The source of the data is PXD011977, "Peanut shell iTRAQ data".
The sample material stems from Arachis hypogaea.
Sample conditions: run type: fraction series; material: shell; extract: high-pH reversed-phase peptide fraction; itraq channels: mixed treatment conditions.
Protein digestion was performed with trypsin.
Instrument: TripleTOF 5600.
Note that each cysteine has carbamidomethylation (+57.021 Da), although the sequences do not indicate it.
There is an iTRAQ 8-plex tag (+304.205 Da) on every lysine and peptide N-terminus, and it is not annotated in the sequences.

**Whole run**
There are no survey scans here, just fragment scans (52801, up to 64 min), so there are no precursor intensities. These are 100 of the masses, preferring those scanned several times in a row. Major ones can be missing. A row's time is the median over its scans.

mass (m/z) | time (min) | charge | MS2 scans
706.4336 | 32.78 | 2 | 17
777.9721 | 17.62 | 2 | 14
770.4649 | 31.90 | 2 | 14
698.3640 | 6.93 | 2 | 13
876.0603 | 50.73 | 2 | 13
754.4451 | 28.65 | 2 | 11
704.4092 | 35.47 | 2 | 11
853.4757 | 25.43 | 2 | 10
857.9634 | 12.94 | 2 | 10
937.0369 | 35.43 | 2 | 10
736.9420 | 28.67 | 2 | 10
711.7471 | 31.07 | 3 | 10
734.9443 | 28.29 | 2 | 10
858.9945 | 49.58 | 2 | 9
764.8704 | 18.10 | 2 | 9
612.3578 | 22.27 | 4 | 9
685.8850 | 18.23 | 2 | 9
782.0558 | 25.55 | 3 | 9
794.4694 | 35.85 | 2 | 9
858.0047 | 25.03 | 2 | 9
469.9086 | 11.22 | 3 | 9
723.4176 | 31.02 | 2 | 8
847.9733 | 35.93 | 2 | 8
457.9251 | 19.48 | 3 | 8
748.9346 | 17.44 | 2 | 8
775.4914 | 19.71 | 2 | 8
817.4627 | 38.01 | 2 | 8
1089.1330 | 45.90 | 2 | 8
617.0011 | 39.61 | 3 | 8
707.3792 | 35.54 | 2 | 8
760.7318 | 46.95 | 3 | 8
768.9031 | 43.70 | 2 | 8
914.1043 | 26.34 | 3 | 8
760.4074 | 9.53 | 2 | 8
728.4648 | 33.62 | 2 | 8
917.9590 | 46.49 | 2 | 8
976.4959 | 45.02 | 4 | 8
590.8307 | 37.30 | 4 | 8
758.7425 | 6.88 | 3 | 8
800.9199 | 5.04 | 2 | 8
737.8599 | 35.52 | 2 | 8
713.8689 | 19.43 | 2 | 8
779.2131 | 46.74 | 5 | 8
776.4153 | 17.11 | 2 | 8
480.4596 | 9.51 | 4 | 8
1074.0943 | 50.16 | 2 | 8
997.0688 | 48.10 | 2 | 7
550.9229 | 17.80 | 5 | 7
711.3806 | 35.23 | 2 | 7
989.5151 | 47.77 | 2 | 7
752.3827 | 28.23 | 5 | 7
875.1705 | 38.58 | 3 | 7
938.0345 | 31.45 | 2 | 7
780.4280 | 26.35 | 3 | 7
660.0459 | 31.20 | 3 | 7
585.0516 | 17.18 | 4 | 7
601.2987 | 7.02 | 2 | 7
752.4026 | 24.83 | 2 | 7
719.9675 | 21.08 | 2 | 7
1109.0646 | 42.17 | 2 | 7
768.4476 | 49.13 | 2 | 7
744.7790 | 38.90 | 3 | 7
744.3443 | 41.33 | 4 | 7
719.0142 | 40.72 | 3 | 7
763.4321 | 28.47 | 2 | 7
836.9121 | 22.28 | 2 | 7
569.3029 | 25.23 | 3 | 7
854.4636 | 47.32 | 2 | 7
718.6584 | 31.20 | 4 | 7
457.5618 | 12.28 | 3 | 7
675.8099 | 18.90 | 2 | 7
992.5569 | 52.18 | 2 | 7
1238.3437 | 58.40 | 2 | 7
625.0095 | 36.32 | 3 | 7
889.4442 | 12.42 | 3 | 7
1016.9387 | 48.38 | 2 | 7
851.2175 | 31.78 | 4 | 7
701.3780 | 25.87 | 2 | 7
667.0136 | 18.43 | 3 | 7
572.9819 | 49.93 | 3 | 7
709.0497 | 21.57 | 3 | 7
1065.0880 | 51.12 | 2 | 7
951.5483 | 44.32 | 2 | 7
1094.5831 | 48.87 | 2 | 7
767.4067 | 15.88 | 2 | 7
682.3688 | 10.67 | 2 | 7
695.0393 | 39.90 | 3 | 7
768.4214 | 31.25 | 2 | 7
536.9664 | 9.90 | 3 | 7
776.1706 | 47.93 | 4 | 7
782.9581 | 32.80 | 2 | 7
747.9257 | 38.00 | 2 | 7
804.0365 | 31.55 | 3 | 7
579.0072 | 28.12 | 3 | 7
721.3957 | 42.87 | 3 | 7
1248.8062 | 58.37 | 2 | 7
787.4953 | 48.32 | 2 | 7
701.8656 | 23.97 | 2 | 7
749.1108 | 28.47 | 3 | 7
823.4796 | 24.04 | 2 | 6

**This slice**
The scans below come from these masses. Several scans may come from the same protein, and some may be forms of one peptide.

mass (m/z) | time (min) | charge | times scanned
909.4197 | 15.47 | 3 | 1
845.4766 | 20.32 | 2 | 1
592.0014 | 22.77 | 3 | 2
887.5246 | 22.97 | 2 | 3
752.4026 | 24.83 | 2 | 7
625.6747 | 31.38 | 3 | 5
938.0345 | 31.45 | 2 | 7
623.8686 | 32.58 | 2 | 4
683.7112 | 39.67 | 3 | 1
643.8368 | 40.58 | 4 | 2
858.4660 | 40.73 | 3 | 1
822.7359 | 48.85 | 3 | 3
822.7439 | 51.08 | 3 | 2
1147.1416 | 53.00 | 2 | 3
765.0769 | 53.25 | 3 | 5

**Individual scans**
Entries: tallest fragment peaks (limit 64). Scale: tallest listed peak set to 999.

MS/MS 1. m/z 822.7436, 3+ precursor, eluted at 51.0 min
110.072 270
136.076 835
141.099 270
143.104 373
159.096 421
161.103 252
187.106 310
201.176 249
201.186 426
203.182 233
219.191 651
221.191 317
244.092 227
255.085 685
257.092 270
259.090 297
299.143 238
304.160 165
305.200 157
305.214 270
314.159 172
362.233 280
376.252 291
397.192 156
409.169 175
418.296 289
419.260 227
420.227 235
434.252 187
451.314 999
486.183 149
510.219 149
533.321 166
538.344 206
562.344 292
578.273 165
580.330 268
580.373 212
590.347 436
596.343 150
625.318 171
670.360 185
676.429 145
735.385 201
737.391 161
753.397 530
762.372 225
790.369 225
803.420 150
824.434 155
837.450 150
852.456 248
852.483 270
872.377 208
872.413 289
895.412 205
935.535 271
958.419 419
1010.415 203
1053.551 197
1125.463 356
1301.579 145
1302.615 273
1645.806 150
Possible sequences:
1) DLGYVYVNIDDCWSSVTR - 90%
Fragment ions: 735.385 is y6+, 895.412 is y7+, 1125.463 is y9+, 533.321 is b2+, 590.347 is b3+, 753.397 is b4+, 852.483 is b5+, 958.419 is y16-H2O++, 562.344 is a3+, 136.076 is Y immonium, 305.214 is tag ion

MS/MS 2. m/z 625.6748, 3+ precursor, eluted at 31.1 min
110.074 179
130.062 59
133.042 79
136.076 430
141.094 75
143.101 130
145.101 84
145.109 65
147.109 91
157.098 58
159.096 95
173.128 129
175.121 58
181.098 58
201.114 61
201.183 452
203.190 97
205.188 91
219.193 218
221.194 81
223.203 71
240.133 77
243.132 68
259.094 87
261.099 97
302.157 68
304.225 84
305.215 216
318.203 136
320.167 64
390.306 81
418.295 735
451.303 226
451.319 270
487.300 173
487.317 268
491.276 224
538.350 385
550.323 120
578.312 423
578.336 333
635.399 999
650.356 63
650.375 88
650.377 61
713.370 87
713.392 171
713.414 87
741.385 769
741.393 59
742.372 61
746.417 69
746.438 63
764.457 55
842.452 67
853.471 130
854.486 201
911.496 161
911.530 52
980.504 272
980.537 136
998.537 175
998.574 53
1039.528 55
Possible sequences:
1) LCYIGSLEPSK - 99%
Fragment ions: 451.319 is y1+, 538.350 is y2+, 635.399 is y3+, 318.203 is y3++, 764.457 is y4+, 418.295 is b1+, 578.336 is b2+, 741.393 is b3+, 854.486 is b4+, 911.496 is b5+, 998.537 is b6+, 746.438 is y4-H2O+, 980.504 is b6-H2O+, 390.306 is a1+, 550.323 is a2+, 713.392 is a3+, 243.132 is LE internal, 133.042 is C(cam) immonium, 136.076 is Y immonium, 305.215 is tag ion

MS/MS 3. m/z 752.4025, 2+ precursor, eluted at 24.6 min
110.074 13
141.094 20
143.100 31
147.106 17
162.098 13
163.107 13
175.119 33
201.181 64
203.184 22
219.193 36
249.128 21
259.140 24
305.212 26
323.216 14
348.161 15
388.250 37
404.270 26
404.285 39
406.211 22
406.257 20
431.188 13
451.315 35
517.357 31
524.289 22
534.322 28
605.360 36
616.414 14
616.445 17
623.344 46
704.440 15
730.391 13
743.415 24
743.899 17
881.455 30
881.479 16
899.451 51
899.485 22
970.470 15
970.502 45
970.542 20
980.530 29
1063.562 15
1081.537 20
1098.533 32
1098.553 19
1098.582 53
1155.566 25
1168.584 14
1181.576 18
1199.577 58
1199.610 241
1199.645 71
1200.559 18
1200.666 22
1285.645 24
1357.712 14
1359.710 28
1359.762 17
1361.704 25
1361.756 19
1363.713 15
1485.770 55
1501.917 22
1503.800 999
Possible sequences:
1) TQAFEVTFTR - 99%
Fragment ions: 175.119 is y1+, 524.289 is y4+, 623.344 is y5+, 899.451 is y7+, 970.502 is y8+, 1098.553 is y9+, 406.257 is b1+, 534.322 is b2+, 605.360 is b3+, 881.479 is b5+, 980.530 is b6+, 259.140 is y2-NH3+, 406.211 is y3-NH3+, 881.455 is y7-H2O+, 1081.537 is y9-NH3+, 1063.562 is b7-H2O+, 743.415 is p-H2O++, 743.899 is p-NH3++, 305.212 is tag ion

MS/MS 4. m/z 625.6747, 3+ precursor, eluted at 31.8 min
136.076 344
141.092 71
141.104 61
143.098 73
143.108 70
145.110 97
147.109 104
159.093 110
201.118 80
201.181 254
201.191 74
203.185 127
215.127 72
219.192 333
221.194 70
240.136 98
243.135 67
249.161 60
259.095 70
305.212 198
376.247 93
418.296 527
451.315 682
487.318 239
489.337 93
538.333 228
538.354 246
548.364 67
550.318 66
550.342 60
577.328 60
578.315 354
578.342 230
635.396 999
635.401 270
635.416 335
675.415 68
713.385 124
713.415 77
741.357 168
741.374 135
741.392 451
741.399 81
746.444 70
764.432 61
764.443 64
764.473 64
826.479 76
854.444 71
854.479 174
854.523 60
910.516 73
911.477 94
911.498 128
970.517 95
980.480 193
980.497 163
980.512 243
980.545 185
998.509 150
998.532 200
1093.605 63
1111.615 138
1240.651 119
The same precursor as scan 2. Recurring here: scan 2's b3+, b4+, b5+, b6+, y1+, y2+, y3+ and y4+.
Possible sequences:
1) LCYIGSLEPSK - 99%
Fragment ions: 451.315 is y1+, 538.354 is y2+, 635.401 is y3+, 764.443 is y4+, 418.296 is b1+, 741.392 is b3+, 854.479 is b4+, 911.498 is b5+, 998.532 is b6+, 1111.615 is b7+, 1240.651 is b8+, 746.444 is y4-H2O+, 980.512 is b6-H2O+, 1093.605 is b7-H2O+, 550.342 is a2+, 713.385 is a3+, 826.479 is a4+, 136.076 is Y immonium, 305.212 is tag ion

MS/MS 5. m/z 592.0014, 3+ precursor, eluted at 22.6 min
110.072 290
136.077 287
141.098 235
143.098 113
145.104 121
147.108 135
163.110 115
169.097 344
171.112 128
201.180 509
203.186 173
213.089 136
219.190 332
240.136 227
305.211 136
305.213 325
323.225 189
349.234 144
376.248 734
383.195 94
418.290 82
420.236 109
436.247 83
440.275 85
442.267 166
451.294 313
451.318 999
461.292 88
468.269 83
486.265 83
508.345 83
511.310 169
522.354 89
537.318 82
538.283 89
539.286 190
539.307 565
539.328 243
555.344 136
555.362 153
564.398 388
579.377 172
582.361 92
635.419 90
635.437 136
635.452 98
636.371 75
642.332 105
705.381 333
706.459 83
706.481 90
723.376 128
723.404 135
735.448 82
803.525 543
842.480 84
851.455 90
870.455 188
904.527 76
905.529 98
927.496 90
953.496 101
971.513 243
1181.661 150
Possible sequences:
1) AYPSFTPAAIK - 99%
Fragment ions: 451.318 is y1+, 564.398 is y2+, 635.437 is y3+, 706.481 is y4+, 803.525 is y5+, 376.248 is b1+, 539.307 is b2+, 636.371 is b3+, 723.404 is b4+, 870.455 is b5+, 971.513 is b6+, 705.381 is b4-H2O+, 953.496 is b6-H2O+, 511.310 is a2+, 169.097 is PA internal, 240.136 is PAA internal, 136.077 is Y immonium, 305.211 is tag ion

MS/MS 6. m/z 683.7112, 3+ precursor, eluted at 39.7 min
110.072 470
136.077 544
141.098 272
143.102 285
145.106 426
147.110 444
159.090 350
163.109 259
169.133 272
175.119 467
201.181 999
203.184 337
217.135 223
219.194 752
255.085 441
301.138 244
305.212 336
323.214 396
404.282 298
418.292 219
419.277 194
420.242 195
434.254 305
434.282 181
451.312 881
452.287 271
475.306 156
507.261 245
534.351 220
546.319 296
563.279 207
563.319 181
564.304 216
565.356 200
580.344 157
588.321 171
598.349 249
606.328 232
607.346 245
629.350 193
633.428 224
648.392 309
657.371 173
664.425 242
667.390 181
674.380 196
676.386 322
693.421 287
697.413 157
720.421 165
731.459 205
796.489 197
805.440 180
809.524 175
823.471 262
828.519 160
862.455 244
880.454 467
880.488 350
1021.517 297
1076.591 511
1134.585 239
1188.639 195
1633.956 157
Possible sequences:
1) EELFGPVLYVM(+15.99)K - 99%
Fragment ions: 451.312 is y1+, 598.349 is y2+, 697.413 is y3+, 434.254 is b1+, 676.386 is b3+, 880.488 is b5+, 1076.591 is b7+, 534.351 is y2-CH4SO+, 580.344 is y2-H2O+, 796.489 is y4-CH4SO+, 805.440 is b4-H2O+, 862.455 is b5-H2O+, 648.392 is a3+, 136.077 is Y immonium, 305.212 is tag ion

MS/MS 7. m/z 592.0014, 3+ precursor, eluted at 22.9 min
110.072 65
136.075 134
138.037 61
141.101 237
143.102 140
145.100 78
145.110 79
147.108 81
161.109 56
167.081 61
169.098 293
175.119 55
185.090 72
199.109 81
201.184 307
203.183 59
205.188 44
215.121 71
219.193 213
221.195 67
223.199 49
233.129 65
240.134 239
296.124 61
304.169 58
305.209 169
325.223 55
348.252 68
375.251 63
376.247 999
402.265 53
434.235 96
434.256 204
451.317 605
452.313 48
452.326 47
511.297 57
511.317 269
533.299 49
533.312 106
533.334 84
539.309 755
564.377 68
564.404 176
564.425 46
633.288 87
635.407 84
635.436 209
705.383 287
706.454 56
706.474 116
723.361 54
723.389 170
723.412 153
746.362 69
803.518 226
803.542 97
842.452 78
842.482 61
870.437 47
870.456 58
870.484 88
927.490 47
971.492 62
The same precursor as scan 5 and at about the same time. The peaks in common include that scan's b4+, b5+, b6+, y1+, y2+, y3+, y4+ and y5+.
Possible sequences:
1) AYPSFTPAAIK - 99%
Fragment ions: 451.317 is y1+, 564.404 is y2+, 635.436 is y3+, 706.474 is y4+, 803.518 is y5+, 402.265 is y5++, 376.247 is b1+, 539.309 is b2+, 723.389 is b4+, 870.456 is b5+, 971.492 is b6+, 705.383 is b4-H2O+, 348.252 is a1+, 511.317 is a2+, 141.101 is PA-CO internal, 167.081 is PS-H2O internal, 169.098 is PA internal, 185.090 is PS internal, 240.134 is PAA internal, 136.075 is Y immonium, 305.209 is tag ion

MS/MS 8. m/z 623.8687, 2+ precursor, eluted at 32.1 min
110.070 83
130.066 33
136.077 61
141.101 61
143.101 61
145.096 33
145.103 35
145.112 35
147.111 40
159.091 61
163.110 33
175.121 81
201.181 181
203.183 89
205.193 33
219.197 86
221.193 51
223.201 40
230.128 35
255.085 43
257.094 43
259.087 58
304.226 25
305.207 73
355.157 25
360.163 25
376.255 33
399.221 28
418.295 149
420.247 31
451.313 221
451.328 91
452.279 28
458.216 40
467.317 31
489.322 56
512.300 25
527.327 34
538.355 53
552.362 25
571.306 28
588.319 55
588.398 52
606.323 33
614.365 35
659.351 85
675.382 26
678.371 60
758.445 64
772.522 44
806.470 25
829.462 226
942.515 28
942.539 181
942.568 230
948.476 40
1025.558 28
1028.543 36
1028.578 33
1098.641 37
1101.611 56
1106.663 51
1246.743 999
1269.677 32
Possible sequences:
1) LAVALWNR - 99%
Fragment ions: 175.121 is y1+, 588.319 is y4+, 659.351 is y5+, 758.445 is y6+, 829.462 is y7+, 418.295 is b1+, 489.322 is b2+, 588.398 is b3+, 772.522 is b5+, 458.216 is y3-NH3+, 571.306 is y4-NH3+, 1246.743 is p+, 159.091 is W immonium

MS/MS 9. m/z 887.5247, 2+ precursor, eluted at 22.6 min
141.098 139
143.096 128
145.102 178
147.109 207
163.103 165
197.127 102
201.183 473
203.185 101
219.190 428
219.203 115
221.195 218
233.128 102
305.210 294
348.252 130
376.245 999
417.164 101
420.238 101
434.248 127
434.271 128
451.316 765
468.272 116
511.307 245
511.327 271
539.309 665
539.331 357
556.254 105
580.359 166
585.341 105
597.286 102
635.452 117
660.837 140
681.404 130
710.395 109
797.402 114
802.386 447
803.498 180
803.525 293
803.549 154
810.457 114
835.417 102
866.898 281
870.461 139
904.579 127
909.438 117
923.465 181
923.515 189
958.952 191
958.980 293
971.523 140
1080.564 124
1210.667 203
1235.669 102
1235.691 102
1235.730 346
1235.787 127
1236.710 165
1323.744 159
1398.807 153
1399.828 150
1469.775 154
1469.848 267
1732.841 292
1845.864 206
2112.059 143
Same neutral mass as scan 5, at another charge and at about the same time. The peaks in common include scan 5's b1+, b2+, b5+, b6+, y1+ and y5+.
Possible sequences:
1) AYPSFTPAAIK - 99%
Fragment ions: 451.316 is y1+, 803.525 is y5+, 904.579 is y6+, 1235.730 is y9+, 1398.807 is y10+, 376.245 is b1+, 539.309 is b2+, 870.461 is b5+, 971.523 is b6+, 1323.744 is b10+, 348.252 is a1+, 511.327 is a2+, 305.210 is tag ion

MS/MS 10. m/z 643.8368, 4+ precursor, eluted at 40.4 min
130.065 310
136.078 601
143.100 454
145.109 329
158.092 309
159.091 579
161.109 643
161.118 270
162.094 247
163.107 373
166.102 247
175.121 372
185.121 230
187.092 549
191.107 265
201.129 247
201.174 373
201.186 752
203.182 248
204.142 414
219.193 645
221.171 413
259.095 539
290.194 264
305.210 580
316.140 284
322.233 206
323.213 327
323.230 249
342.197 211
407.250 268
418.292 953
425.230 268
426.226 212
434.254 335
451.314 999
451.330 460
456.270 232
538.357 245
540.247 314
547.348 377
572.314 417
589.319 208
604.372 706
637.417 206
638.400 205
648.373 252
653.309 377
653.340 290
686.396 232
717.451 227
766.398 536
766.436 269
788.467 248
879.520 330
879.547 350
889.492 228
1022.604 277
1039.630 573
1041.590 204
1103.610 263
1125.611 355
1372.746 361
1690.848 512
Possible sequences:
1) EIGLASNNIGSYINGQWK - 90%
Fragment ions: 451.314 is y1+, 434.254 is b1+, 547.348 is b2+, 604.372 is b3+, 717.451 is b4+, 788.467 is b5+, 1103.610 is b8+, 136.078 is Y immonium, 159.091 is W immonium

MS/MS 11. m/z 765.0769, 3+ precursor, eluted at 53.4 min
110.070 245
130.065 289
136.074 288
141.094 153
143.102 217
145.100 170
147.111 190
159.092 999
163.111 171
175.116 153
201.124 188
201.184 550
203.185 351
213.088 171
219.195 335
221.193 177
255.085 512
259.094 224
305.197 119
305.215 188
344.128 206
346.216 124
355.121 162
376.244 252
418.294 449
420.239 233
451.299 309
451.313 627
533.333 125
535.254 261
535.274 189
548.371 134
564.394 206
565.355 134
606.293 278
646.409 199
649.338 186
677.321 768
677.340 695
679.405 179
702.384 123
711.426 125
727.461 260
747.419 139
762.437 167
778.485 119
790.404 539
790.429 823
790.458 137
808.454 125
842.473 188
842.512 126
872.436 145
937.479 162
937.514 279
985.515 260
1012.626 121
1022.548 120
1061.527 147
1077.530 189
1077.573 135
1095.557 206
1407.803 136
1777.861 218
Possible sequences:
1) DDAALFASWGIDYLK - 99%
Fragment ions: 451.313 is y1+, 564.394 is y2+, 727.461 is y3+, 842.473 is y4+, 937.514 is y14++, 420.239 is b1+, 535.274 is b2+, 606.293 is b3+, 677.340 is b4+, 790.429 is b5+, 937.479 is b6+, 1095.557 is b8+, 1077.530 is b8-H2O+, 649.338 is a4+, 136.074 is Y immonium, 159.092 is W immonium

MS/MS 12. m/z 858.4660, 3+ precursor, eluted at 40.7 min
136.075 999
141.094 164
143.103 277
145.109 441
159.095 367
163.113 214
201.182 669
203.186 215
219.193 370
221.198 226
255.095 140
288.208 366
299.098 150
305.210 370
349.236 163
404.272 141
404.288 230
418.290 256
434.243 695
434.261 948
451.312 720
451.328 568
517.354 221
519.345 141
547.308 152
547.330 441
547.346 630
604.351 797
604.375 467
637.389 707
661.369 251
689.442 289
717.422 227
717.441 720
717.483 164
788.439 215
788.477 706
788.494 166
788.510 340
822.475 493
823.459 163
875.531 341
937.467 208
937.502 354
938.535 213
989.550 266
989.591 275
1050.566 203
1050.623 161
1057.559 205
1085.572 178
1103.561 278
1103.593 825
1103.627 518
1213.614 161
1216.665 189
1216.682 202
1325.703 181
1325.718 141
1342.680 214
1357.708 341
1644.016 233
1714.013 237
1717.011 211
Against scan 10, this peptide measures about 1.06 Da heavier. The peaks in common include scan 10's b1+, b2+, b4+, b5+, b8+ and y1+.
Possible sequences:
1) EIGLASNNIGSYIN(+0.98)GQWK - 90%
Fragment ions: 451.312 is y1+, 637.389 is y2+, 822.475 is y4+, 937.502 is y5+, 1357.708 is y9+, 434.261 is b1+, 547.346 is b2+, 604.351 is b3+, 717.441 is b4+, 788.477 is b5+, 875.531 is b6+, 989.550 is b7+, 1103.593 is b8+, 1216.682 is b9+, 1085.572 is b8-H2O+, 519.345 is a2+, 136.075 is Y immonium, 305.210 is tag ion

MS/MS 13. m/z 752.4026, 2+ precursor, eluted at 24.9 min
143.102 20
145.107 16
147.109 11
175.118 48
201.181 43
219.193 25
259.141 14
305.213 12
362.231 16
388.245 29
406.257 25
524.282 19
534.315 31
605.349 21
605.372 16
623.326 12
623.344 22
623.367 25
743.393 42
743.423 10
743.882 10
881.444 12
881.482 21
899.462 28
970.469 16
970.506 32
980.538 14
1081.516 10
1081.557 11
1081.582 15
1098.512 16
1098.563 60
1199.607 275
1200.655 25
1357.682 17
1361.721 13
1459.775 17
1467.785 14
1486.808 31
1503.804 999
The same precursor as scan 3 and at about the same time. Recurring here: scan 3's b5+, b6+, y1+, y4+, y5+, y7+, y8+ and y9+.
Possible sequences:
1) TQAFEVTFTR - 99%
Fragment ions: 175.118 is y1+, 524.282 is y4+, 623.344 is y5+, 899.462 is y7+, 970.506 is y8+, 1098.563 is y9+, 406.257 is b1+, 534.315 is b2+, 605.349 is b3+, 881.482 is b5+, 980.538 is b6+, 1081.582 is b7+, 259.141 is y2-NH3+, 881.444 is y7-H2O+, 1081.516 is y9-NH3+, 743.393 is p-H2O++, 743.882 is p-NH3++, 1503.804 is p+, 305.213 is tag ion

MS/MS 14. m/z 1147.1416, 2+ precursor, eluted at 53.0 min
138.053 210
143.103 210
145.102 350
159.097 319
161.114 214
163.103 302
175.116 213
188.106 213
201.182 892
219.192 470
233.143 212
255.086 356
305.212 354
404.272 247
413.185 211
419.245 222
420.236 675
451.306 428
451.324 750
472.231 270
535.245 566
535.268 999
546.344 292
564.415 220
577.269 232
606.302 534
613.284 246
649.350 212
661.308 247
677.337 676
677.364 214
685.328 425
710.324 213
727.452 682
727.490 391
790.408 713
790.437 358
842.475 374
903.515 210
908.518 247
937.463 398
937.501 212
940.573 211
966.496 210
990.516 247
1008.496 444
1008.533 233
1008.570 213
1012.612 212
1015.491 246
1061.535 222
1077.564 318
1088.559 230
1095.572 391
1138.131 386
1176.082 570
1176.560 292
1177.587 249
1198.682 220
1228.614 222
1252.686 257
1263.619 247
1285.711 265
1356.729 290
The same neutral mass as scan 11, in a different charge state and at about the same time. The peaks in common include scan 11's b1+, b2+, b3+, b4+, b5+, b8+, y1+ and y3+.
Possible sequences:
1) DDAALFASWGIDYLK - 99%
Fragment ions: 451.324 is y1+, 727.452 is y3+, 1012.612 is y6+, 1198.682 is y7+, 1285.711 is y8+, 1356.729 is y9+, 420.236 is b1+, 535.268 is b2+, 606.302 is b3+, 677.337 is b4+, 790.437 is b5+, 937.501 is b6+, 1008.533 is b7+, 1095.572 is b8+, 990.516 is b7-H2O+, 1077.564 is b8-H2O+, 1263.619 is b9-H2O+, 649.350 is a4+, 1138.131 is p-H2O++, 305.212 is tag ion

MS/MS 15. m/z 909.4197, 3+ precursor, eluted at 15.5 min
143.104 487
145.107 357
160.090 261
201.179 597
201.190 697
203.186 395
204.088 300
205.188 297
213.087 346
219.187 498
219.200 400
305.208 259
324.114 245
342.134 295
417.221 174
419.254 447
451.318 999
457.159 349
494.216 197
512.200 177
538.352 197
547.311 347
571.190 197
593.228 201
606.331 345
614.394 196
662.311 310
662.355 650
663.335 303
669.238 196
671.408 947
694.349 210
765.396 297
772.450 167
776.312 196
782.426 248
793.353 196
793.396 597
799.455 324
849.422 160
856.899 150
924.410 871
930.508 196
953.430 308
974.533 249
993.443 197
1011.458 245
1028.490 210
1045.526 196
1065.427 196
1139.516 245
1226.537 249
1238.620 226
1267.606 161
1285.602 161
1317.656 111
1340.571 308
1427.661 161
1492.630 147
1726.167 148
Possible sequences:
1) NQDMMSQSGGPDEDMQGYK - 99%
Fragment ions: 451.318 is y1+, 671.408 is y3+, 799.455 is y4+, 930.508 is y5+, 1045.526 is y6+, 419.254 is b1+, 547.311 is b2+, 793.396 is b4+, 924.410 is b5+, 1011.458 is b6+, 1139.516 is b7+, 1226.537 is b8+, 1340.571 is b10+, 782.426 is y4-NH3+, 1028.490 is y6-NH3+, 993.443 is b6-H2O+, 457.159 is PDED internal

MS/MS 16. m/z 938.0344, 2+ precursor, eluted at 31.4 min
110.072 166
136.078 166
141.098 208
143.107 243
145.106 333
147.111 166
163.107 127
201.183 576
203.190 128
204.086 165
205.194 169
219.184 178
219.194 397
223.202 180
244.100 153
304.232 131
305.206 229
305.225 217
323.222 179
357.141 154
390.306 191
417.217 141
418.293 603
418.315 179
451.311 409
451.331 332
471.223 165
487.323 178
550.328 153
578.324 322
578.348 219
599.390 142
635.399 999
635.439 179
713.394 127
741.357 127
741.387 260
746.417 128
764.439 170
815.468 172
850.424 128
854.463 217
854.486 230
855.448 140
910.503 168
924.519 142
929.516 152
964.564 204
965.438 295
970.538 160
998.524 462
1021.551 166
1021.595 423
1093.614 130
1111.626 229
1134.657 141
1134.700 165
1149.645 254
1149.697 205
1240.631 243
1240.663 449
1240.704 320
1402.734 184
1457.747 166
Same neutral mass as scan 2, at another charge and at about the same time. Shared peaks include that scan's b1+, b2+, b3+, b4+, b6+, y1+, y3+ and y4+.
Possible sequences:
1) LCYIGSLEPSK - 99%
Fragment ions: 451.311 is y1+, 635.399 is y3+, 764.439 is y4+, 964.564 is y6+, 1021.595 is y7+, 1134.657 is y8+, 1457.747 is y10+, 418.293 is b1+, 578.324 is b2+, 741.387 is b3+, 854.486 is b4+, 998.524 is b6+, 1111.626 is b7+, 1240.663 is b8+, 746.417 is y4-H2O+, 1093.614 is b7-H2O+, 390.306 is a1+, 550.328 is a2+, 713.394 is a3+, 929.516 is p-NH3++, 136.078 is Y immonium

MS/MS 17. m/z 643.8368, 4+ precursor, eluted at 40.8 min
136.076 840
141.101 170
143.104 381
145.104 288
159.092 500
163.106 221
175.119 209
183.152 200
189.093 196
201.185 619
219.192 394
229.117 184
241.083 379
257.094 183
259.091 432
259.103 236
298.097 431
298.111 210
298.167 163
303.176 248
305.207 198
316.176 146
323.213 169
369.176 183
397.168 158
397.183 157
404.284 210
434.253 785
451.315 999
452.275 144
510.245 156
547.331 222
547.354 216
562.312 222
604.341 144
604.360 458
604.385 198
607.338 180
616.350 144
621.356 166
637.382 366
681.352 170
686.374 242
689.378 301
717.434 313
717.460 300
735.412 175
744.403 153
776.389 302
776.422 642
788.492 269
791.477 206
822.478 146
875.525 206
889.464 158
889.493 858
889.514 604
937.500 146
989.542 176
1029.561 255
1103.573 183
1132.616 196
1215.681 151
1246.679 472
The same precursor as scan 10 and at about the same time. Shared peaks include scan 10's b1+, b3+ and y1+.
Possible sequences:
1) EIGLASNNIGSYINGQWK - 99%
Fragment ions: 451.315 is y1+, 822.478 is y4+, 735.412 is y10++, 434.253 is b1+, 547.331 is b2+, 604.360 is b3+, 717.434 is b4+, 788.492 is b5+, 875.525 is b6+, 989.542 is b7+, 136.076 is Y immonium, 159.092 is W immonium

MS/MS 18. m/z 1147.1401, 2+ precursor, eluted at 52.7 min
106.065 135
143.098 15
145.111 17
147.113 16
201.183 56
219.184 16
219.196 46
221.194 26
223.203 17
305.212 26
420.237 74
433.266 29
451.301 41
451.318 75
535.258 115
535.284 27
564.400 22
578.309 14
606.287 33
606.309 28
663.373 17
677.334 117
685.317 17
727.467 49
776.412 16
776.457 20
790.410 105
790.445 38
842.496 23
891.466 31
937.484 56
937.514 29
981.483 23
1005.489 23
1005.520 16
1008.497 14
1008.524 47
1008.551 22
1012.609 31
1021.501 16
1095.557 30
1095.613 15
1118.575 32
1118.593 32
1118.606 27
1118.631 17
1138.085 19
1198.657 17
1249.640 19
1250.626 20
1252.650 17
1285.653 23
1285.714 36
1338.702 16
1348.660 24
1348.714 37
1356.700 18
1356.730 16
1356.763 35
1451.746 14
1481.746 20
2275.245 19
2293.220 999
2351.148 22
The same precursor as scan 14 and at about the same time. Shared peaks include that scan's b6+, b7+, b8+, y1+, y3+, y6+, y7+ and y8+.
Possible sequences:
1) DDAALFASWGIDYLK - 99%
Fragment ions: 451.318 is y1+, 564.400 is y2+, 727.467 is y3+, 842.496 is y4+, 1012.609 is y6+, 1198.657 is y7+, 1285.714 is y8+, 1356.763 is y9+, 937.514 is y14++, 420.237 is b1+, 535.258 is b2+, 606.309 is b3+, 677.334 is b4+, 790.410 is b5+, 937.484 is b6+, 1008.524 is b7+, 1095.557 is b8+, 1451.746 is b11+, 578.309 is a3+, 2293.220 is p+, 305.212 is tag ion

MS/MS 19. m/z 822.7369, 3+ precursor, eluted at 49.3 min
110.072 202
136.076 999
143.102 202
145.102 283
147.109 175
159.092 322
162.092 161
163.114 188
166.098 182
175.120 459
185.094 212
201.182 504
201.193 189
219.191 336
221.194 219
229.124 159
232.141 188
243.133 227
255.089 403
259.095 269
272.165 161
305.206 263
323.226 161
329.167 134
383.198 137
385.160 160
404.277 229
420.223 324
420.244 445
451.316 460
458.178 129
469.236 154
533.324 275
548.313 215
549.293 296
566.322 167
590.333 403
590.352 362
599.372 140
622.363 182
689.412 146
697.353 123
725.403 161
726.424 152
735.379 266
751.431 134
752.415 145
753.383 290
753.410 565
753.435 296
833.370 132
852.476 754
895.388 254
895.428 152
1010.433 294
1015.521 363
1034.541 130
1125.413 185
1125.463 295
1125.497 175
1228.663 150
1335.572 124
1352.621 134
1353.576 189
The same precursor as scan 1, but 2 min earlier. Recurring here: scan 1's b2+, b3+, b4+, b5+, y6+ and y9+.
Possible sequences:
1) DLGYVYVNIDDCWSSVTR - 99%
Fragment ions: 175.120 is y1+, 549.293 is y5+, 735.379 is y6+, 1010.433 is y8+, 1125.463 is y9+, 420.244 is b1+, 533.324 is b2+, 590.352 is b3+, 753.410 is b4+, 852.476 is b5+, 1015.521 is b6+, 1228.663 is b8+, 1335.572 is y11-NH3+, 136.076 is Y immonium, 159.092 is W immonium

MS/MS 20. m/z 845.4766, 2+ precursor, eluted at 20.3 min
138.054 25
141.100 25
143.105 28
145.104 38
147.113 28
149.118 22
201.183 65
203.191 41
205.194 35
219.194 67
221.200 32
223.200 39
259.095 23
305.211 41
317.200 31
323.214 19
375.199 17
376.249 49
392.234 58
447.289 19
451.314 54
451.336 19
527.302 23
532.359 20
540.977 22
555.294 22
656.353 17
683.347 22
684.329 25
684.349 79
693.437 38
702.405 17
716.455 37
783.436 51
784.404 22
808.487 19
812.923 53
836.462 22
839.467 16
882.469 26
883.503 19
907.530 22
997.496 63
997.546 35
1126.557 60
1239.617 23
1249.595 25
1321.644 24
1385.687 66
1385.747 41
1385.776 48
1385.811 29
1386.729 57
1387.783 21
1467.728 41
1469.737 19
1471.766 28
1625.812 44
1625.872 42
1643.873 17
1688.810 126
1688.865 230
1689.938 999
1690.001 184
Possible sequences:
1) SYEVVDEIK - 90%
Fragment ions: 451.314 is y1+, 693.437 is y3+, 808.487 is y4+, 907.530 is y5+, 392.234 is b1+, 555.294 is b2+, 684.349 is b3+, 882.469 is b5+, 997.496 is b6+, 1126.557 is b7+, 1239.617 is b8+, 527.302 is a2+, 656.353 is a3+, 836.462 is p-H2O++, 1689.938 is p+, 305.211 is tag ion

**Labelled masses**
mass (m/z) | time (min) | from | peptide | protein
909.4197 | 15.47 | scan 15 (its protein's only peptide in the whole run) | NQDMMSQSGGPDEDMQGYK | 30-kDa cleavage and polyadenylation specificity factor 30 (A0A444ZDP6) (rests on one peptide)
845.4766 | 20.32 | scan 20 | SYEVVDEIK | Peroxidase (A0A445B449)
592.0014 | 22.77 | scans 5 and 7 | AYPSFTPAAIK | Subtilisin-like protease SBT1.4 (A0A444XH30)
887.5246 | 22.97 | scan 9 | AYPSFTPAAIK | Subtilisin-like protease SBT1.4 (A0A444XH30)
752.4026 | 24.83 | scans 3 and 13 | TQAFEVTFTR | Subtilisin-like protease SBT1.4 (A0A444XH30)
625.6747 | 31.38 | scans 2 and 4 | LCYIGSLEPSK | Subtilisin-like protease SBT1.4 (A0A444XH30)
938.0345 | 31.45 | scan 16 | LCYIGSLEPSK | Subtilisin-like protease SBT1.4 (A0A444XH30)
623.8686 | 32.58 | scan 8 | LAVALWNR | Alpha-galactosidase (A0A444X4U2)
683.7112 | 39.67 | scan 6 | EELFGPVLYVM(+15.99)K | Aldehyde dehydrogenase family 7 member A1 (A0A445A1D6)
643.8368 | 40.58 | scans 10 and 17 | EIGLASNNIGSYINGQWK | Aldehyde dehydrogenase family 7 member A1 (A0A445A1D6)
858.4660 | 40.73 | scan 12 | EIGLASNNIGSYIN(+0.98)GQWK | Aldehyde dehydrogenase family 7 member A1 (A0A445A1D6)
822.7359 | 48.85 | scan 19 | DLGYVYVNIDDCWSSVTR | Alpha-galactosidase (A0A444X4U2)
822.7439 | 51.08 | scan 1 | DLGYVYVNIDDCWSSVTR | Alpha-galactosidase (A0A444X4U2)
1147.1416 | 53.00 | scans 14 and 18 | DDAALFASWGIDYLK | Alpha-galactosidase (A0A444X4U2)
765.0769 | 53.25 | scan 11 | DDAALFASWGIDYLK | Alpha-galactosidase (A0A444X4U2)

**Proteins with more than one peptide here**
- Scans 1, 8, 11, 14, 18 and 19: 3 peptides of Alpha-galactosidase (Ahy_B10g104153, A0A444X4U2). These scans cover residues 105-122, 176-190 and 364-371 of its 437 residues.
- Scans 2, 3, 4, 5, 7, 9, 13 and 16: 3 peptides of Subtilisin-like protease SBT1.4 (Ahy_B09g095895, A0A444XH30). These scans cover residues 394-404, 568-578 and 736-745 of its 783 residues.
- Scans 6, 10, 12 and 17: 2 peptides of Aldehyde dehydrogenase family 7 member A1 (Ahy_B03g065343, A0A445A1D6). These scans cover residues 13-30 and 403-414 of its 516 residues.